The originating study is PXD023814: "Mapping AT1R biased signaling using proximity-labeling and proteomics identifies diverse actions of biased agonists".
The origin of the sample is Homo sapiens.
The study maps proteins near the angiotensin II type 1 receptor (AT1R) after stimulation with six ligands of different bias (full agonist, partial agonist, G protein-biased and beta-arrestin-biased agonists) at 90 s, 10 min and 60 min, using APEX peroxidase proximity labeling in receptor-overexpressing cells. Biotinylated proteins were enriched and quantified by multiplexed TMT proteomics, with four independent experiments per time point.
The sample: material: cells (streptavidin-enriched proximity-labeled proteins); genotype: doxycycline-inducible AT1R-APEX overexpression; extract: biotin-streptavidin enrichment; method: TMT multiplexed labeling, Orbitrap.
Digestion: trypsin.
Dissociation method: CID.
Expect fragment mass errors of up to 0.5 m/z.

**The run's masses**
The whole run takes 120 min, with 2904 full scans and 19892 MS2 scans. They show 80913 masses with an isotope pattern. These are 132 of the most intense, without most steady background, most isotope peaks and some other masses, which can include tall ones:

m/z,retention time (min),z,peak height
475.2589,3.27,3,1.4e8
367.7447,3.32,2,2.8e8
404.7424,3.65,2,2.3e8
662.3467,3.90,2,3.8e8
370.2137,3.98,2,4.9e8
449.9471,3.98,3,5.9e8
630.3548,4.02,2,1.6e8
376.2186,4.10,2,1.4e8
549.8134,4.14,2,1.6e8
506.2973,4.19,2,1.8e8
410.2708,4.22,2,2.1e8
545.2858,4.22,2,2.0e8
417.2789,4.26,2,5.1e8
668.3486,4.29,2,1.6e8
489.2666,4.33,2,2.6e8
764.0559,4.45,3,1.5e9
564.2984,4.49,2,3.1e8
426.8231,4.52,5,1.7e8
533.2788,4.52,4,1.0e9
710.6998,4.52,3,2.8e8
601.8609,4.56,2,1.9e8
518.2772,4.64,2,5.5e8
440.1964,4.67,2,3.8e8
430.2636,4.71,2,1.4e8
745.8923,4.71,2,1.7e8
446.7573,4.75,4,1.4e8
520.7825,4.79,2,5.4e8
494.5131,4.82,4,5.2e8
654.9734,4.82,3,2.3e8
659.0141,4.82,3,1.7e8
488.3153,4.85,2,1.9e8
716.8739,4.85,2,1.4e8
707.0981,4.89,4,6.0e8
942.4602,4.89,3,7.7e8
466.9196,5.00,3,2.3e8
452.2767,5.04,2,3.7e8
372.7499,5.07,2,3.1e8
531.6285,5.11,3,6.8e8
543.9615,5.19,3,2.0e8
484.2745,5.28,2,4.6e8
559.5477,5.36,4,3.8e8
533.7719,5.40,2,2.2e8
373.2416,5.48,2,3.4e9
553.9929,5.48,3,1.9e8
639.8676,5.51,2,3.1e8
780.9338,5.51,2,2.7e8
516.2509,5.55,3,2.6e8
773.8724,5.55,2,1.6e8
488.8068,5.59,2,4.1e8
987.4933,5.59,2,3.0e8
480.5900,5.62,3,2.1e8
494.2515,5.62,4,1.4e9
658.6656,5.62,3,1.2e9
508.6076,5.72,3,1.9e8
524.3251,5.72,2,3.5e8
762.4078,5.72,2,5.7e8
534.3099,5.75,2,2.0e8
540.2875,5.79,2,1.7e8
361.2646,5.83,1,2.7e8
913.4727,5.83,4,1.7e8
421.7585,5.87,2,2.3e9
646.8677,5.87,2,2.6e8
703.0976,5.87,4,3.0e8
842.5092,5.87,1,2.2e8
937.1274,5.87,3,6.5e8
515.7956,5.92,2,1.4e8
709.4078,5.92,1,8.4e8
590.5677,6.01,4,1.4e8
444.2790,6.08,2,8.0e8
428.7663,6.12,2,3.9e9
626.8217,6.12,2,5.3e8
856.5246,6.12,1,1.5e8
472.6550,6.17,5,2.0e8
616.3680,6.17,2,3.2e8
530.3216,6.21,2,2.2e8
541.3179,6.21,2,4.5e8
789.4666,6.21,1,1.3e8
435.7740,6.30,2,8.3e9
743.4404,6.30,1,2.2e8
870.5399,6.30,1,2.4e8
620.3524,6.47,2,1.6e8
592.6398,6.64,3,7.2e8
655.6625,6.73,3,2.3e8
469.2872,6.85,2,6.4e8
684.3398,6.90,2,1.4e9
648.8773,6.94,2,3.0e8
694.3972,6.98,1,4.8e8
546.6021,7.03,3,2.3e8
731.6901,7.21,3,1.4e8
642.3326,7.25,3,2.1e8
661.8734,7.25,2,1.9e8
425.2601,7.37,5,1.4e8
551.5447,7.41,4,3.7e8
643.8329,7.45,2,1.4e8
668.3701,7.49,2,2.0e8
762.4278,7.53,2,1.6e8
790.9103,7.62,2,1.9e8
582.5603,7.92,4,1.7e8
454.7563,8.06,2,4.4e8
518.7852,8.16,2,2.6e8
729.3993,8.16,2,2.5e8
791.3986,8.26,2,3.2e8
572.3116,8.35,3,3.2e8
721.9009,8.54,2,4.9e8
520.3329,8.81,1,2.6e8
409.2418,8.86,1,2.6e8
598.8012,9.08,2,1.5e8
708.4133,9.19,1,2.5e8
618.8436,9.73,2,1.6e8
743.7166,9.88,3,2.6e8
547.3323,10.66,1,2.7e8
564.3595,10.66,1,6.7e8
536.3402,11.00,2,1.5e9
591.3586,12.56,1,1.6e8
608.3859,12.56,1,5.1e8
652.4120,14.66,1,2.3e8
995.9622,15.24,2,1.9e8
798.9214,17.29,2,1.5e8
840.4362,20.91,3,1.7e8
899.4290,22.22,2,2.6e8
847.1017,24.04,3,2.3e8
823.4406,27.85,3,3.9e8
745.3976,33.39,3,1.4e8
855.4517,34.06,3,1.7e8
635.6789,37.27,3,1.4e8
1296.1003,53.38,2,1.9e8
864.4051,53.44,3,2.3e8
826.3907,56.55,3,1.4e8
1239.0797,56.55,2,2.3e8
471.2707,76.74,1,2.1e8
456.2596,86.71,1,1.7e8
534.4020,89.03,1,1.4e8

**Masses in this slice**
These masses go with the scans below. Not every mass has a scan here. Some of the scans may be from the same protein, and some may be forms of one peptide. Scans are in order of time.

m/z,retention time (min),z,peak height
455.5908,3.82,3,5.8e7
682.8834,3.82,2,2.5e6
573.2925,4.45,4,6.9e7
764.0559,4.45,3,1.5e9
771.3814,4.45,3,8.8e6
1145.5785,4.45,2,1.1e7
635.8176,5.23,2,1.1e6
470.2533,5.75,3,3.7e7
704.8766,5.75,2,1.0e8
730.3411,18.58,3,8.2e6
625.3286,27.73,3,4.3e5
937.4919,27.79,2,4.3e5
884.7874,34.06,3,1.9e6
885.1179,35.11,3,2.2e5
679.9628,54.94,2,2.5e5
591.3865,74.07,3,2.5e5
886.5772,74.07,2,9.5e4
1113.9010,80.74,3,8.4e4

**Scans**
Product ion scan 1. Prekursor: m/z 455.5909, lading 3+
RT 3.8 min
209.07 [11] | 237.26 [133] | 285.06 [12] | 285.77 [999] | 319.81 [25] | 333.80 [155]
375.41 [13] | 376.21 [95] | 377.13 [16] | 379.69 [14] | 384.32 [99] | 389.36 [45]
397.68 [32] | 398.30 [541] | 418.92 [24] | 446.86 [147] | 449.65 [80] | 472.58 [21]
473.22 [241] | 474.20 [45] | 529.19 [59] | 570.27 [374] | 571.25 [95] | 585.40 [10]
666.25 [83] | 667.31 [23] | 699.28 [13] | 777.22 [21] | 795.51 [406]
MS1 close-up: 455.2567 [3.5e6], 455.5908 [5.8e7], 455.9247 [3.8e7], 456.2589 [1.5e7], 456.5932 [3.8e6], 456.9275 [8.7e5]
Top candidate: [TMT6plex]-PSDHEPPK[TMT6plex], 99%
From: Insulin receptor substrate 4 (IRS4, O14654)
Assigned peaks: 285.77 y3(2+), 398.30 b5(2+), 570.27 y3, 473.22 y2, 333.80 b4(2+), 446.86 b6(2+), 237.26 y2(2+), 571.25 y3+i, 376.21 y1, 666.25 b4, 449.65 precursor-18(3+), 529.19 b3, 389.36 b5-18(2+), 474.20 y2+i, 418.92 y5(2+), 667.31 b4+i, 777.22 b5-18, 377.13 y1+i, 699.28 y4

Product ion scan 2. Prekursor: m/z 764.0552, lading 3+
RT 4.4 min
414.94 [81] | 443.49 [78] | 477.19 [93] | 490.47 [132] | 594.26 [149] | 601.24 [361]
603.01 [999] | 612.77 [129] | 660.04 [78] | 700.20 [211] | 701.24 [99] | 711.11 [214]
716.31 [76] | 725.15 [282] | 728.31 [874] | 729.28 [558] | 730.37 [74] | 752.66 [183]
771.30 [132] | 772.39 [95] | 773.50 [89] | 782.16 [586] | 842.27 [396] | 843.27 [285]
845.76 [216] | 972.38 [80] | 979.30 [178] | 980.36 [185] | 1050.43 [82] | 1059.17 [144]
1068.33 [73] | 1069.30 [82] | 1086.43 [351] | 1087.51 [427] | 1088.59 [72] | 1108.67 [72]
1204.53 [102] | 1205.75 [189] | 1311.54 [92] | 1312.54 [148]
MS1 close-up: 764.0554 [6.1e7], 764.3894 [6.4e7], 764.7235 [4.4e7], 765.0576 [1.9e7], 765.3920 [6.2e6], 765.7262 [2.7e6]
Top candidate: [TMT6plex]-GAQDVAGGSNPGAHNPSANLAR, 90%
From: Insulin receptor substrate 4 (IRS4, O14654)
Assigned peaks: 603.01 y12(2+), 728.31 y7, 782.16 b15(2+), 842.27 y8, 601.24 b4, 1086.43 b10, 725.15 b14(2+), 845.76 y18(2+), 700.20 b5, 979.30 y9, 771.30 b6, 1204.53 y12, 701.24 b5+i, 1311.54 b13, 1050.43 y10, 972.38 b9, 660.04 y13(2+), 1068.33 b10-18

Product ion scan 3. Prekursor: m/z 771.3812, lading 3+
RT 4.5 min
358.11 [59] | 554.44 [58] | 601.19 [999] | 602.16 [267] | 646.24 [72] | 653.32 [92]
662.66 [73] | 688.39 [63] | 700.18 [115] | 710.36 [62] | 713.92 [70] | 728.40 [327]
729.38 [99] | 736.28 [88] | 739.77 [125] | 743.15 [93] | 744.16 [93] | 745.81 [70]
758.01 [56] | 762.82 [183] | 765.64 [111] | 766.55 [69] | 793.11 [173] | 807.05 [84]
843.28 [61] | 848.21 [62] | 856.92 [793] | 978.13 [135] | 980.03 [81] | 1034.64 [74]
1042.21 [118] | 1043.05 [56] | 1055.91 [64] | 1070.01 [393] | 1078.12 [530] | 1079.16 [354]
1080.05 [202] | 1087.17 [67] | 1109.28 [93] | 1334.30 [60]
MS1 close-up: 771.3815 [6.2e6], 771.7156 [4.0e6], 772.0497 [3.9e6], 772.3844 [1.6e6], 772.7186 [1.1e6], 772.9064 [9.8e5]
Top candidate: no peptide assigned

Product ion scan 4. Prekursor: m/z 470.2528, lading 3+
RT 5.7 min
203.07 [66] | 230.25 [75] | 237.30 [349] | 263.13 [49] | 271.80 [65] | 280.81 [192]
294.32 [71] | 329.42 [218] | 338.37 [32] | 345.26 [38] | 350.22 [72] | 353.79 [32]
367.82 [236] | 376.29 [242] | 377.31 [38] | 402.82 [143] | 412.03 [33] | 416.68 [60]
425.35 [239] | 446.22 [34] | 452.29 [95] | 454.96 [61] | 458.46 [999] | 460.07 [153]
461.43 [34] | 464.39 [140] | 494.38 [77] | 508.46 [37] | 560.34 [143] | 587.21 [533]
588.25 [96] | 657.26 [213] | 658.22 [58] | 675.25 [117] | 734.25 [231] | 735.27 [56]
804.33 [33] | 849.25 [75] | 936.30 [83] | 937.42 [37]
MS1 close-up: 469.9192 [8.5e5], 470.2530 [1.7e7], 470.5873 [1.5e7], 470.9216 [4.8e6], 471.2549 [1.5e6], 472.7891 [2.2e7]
Top candidate: [TMT6plex]-DNQFDSPK[TMT6plex], 99%
From: Insulin receptor substrate 4 (IRS4, O14654)
Assigned peaks: 587.21 b3, 237.30 y2(2+), 376.29 y1, 425.35 b5(2+), 367.82 b4(2+), 734.25 b4, 657.26 y4-18, 280.81 y3(2+), 460.07 b6-18(2+) or b6-17(2+), 402.82 y5-18(2+), 560.34 y3, 464.39 precursor-18(3+), 675.25 y4, 588.25 b3+i, 936.30 b6, 849.25 b5, 735.27 b4+i, 377.31 y1+i, 937.42 b6+i, 804.33 y5-18, 338.37 y4(2+)

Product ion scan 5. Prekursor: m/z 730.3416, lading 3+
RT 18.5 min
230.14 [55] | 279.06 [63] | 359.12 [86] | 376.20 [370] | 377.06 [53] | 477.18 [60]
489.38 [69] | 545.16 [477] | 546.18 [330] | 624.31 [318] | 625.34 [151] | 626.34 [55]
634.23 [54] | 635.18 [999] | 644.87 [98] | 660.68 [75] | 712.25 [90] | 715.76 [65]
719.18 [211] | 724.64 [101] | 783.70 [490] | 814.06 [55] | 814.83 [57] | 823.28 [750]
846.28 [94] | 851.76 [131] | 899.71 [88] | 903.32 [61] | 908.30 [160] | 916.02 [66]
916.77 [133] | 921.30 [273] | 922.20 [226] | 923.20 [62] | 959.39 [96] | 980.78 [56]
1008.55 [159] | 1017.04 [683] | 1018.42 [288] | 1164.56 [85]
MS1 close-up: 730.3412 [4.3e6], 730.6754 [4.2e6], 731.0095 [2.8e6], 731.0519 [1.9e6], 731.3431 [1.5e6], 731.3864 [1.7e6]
Top candidate: no reliable match

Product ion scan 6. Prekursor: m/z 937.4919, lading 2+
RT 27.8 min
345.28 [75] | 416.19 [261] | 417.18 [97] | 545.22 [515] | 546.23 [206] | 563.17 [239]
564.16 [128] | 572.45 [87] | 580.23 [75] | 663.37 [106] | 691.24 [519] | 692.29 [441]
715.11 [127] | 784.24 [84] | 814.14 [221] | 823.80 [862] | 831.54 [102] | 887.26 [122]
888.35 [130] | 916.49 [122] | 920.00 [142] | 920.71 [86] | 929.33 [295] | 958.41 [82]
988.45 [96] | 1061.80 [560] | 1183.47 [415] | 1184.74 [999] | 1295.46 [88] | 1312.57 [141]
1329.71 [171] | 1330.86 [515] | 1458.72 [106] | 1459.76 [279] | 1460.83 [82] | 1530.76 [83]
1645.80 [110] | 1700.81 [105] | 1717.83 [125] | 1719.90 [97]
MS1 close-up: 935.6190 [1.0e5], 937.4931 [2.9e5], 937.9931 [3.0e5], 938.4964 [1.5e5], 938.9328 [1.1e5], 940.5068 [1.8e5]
Top candidate: [TMT6plex]-WFQPVANAADAEAVR, 99%
From: Insulin receptor substrate 4 (IRS4, O14654)
Assigned peaks: 691.24 b3, 545.22 y5, 1183.47 y12, 929.33 precursor-17(2+), 416.19 b1, 563.17 b2, 546.23 y5+i, 1329.71 b10, 1312.57 b10-17, 887.26 b5, 916.49 y9, 1458.72 y14, 663.37 a3, 417.18 b1+i, 784.24 y8-18, 958.41 b6, 345.28 y3

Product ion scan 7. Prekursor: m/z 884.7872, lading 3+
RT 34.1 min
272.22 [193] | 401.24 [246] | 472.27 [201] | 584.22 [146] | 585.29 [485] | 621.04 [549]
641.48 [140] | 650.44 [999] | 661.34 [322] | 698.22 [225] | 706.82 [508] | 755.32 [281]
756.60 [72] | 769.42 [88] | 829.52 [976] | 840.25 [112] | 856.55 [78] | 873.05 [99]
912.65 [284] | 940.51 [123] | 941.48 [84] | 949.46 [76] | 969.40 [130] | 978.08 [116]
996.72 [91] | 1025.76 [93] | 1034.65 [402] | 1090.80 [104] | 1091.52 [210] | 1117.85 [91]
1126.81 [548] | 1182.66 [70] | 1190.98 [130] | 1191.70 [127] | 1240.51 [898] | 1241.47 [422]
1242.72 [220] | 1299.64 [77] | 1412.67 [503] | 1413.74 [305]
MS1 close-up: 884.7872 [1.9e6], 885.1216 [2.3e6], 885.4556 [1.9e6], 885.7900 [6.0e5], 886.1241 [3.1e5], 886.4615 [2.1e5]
Top candidate: [TMT6plex]-ESNTPAPSTQGLPDSWGIIAEPR, 99%
From: Insulin receptor substrate 4 (IRS4, O14654)
Assigned peaks: 650.44 b11(2+), 829.52 b6, 1240.51 y11, 621.04 y11(2+), 1126.81 b20(2+), 706.82 b12(2+), 1412.67 b12, 585.29 y5, 1241.47 y11+i, 1034.65 b18(2+), 661.34 b4, 1413.74 b12+i, 912.65 y17(2+), 755.32 y7 or b13(2+), 401.24 y3, 698.22 y6 or b12-18(2+), 1091.52 b19(2+), 472.27 y4, 272.22 y2, 641.48 b11-18(2+), 1190.98 b21(2+), 940.51 b16-18(2+), 978.08 b17(2+), 1025.76 b18-18(2+), 996.72 y19(2+), 1117.85 b20-18(2+), 856.55 b15(2+), 1299.64 b11, 949.46 b16(2+)

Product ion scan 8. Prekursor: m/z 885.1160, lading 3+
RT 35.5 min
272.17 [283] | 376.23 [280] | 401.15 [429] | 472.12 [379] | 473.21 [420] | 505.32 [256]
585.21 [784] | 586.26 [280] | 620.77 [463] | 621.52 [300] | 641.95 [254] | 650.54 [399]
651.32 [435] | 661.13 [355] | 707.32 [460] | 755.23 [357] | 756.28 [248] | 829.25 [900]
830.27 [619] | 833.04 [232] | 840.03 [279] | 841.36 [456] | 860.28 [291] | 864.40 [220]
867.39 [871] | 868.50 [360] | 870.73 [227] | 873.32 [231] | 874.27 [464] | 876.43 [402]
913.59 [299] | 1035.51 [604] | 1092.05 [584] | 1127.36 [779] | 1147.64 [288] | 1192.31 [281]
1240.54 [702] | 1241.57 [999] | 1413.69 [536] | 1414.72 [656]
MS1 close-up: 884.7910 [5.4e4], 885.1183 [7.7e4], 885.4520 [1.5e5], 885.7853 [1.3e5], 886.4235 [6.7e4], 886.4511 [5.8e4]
Against scan 7, this peptide measures about 0.99 Da heavier. Recurring here: that scan's b6, b11(2+), y2, y3, y4, y5, y11 and y11(2+).
Top candidate: [TMT6plex]-ESNTPAPSTQ[Deamidated]GLPDSWGIIAEPR, 60% / [TMT6plex]-ESN[Deamidated]TPAPSTQGLPDSWGIIAEPR, 15%
From: Insulin receptor substrate 4 (IRS4, O14654), if the peptide is right
Assigned peaks under the best match: 829.25 b6, 585.21 y5, 1127.36 b20(2+), 1240.54 y11, 830.27 b6+i, 1413.69 b12, 620.77 y11(2+), 707.32 b12(2+), 401.15 y3, 650.54 b11(2+), 472.12 y4, 755.23 y7, 661.13 b4, 272.17 y2, 586.26 y5+i, 641.95 b11-18(2+), 864.40 y16(2+)

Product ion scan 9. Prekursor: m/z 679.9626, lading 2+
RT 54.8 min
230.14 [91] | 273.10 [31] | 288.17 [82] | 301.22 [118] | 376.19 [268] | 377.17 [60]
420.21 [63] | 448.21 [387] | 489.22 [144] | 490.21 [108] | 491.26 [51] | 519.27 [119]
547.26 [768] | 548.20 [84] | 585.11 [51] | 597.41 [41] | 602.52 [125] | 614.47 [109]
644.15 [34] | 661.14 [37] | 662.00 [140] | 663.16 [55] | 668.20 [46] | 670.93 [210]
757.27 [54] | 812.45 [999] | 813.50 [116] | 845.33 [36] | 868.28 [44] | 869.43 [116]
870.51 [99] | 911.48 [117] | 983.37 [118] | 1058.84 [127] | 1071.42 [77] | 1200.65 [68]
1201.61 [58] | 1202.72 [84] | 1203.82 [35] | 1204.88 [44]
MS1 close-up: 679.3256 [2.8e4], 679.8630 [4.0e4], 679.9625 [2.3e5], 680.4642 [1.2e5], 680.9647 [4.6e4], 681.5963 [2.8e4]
Top candidate: [TMT6plex]-AFVPLLLK[TMT6plex], 99%
From: Condensin complex subunit 1 (NCAPD2, Q15021)
Assigned peaks: 812.45 y5, 547.26 b3, 448.21 b2, 376.19 y1, 670.93 precursor-18(2+), 489.22 y2, 1058.84 y7, 602.52 y3, 519.27 a3, 301.22 b1, 983.37 b7, 911.48 y6, 813.50 y5+i, 548.20 b3+i, 420.21 a2, 377.17 y1+i, 757.27 b5, 644.15 b4, 273.10 a1

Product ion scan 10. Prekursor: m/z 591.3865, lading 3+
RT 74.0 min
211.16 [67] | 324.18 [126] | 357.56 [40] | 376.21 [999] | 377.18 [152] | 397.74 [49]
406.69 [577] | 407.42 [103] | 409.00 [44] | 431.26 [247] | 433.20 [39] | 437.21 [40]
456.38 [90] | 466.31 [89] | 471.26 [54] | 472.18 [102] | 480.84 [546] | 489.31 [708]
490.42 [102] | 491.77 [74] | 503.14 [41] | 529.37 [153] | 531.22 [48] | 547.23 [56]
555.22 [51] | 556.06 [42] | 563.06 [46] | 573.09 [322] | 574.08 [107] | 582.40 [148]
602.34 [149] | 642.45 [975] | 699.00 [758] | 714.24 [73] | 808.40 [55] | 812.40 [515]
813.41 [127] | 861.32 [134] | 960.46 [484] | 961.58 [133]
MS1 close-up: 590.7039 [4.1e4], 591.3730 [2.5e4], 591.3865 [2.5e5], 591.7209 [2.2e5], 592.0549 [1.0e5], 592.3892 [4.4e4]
Relative to scan 9, this peptide measures about 413.23 Da heavier. Recurring here: scan 9's y1, y2, y3 and y5. Shifted by that mass: scan 9's b1 to 714.24 (b5 here), b2 to 861.32 (b6 here), b3 to 960.46 (b7 here).
Top candidate: [TMT6plex]-QTLAAFVPLLLK[TMT6plex], 99%
From: Condensin complex subunit 1 (NCAPD2, Q15021)
Assigned peaks: 376.21 y1, 642.45 b10(2+), 699.00 b11(2+), 489.31 y2, 406.69 y5(2+), 480.84 b7(2+), 812.40 y5, 960.46 b7, 431.26 b6(2+) or a2, 529.37 b8(2+), 377.18 y1+i, 602.34 y3, 861.32 b6, 961.58 b7+i, 813.41 y5+i, 490.42 y2+i, 456.38 y6(2+), 714.24 b5, 471.26 y2-18, 555.22 b3-17

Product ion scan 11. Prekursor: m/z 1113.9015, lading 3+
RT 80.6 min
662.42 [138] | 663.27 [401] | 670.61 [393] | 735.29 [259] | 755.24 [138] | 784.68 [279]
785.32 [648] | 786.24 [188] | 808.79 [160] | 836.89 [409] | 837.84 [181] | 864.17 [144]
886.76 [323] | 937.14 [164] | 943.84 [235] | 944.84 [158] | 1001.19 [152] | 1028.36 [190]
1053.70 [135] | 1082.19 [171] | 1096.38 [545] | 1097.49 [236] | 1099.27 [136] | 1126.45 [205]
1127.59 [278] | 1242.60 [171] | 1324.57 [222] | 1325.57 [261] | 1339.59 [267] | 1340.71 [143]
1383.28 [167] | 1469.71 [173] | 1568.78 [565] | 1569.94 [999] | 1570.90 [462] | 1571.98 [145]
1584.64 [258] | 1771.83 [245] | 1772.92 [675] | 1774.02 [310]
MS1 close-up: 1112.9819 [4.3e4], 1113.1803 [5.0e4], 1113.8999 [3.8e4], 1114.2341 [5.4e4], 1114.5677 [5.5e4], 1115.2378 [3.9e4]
Top candidate: [TMT6plex]-QSAFSNYVNVEFGVPFPNPANDLSDLLR, 60%
From: Insulin receptor substrate 4 (IRS4, O14654), if the peptide is right
Assigned peaks: 785.32 y14(2+), 1568.78 y14, 836.89 b13(2+), 663.27 b4, 886.76 b14(2+), 1339.59 b10, 1771.83 b14, 1324.57 y12, 1126.45 b8, 1001.19 y18(2+), 1340.71 b10+i

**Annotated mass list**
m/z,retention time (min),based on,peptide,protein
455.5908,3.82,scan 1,[TMT6plex]-PSDHEPPK[TMT6plex],IRS4
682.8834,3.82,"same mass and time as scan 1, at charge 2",[TMT6plex]-PSDHEPPK[TMT6plex],IRS4
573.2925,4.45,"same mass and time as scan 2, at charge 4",[TMT6plex]-GAQDVAGGSNPGAHNPSANLAR,IRS4
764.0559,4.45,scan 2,[TMT6plex]-GAQDVAGGSNPGAHNPSANLAR,IRS4
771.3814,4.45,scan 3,unlabelled,-
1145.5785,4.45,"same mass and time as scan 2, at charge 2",[TMT6plex]-GAQDVAGGSNPGAHNPSANLAR,IRS4
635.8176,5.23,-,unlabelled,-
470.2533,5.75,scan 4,[TMT6plex]-DNQFDSPK[TMT6plex],IRS4
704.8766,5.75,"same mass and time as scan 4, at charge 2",[TMT6plex]-DNQFDSPK[TMT6plex],IRS4
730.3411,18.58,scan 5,unlabelled,-
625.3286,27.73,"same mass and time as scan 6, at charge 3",[TMT6plex]-WFQPVANAADAEAVR,IRS4
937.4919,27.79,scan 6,[TMT6plex]-WFQPVANAADAEAVR,IRS4
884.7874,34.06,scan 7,[TMT6plex]-ESNTPAPSTQGLPDSWGIIAEPR,IRS4
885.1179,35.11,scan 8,[TMT6plex]-ESNTPAPSTQ[Deamidated]GLPDSWGIIAEPR (uncertain),"IRS4, if the peptide is right"
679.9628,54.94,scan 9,[TMT6plex]-AFVPLLLK[TMT6plex],NCAPD2
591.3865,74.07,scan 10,[TMT6plex]-QTLAAFVPLLLK[TMT6plex],NCAPD2
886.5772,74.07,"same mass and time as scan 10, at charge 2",[TMT6plex]-QTLAAFVPLLLK[TMT6plex],NCAPD2
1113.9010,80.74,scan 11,[TMT6plex]-QSAFSNYVNVEFGVPFPNPANDLSDLLR (uncertain),"IRS4, if the peptide is right"

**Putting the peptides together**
- Scans 1, 2, 4, 6 and 7: 5 peptides of Insulin receptor substrate 4 (IRS4, O14654). These scans cover residues 876-883, 930-952, 1162-1198 and 1247-1254 of its 1257 residues. Scans 8 and 11 may belong here too.
- Scans 9 and 10: 2 peptides of Condensin complex subunit 1 (NCAPD2, Q15021). These scans cover residues 1009-1020 of its 1401 residues.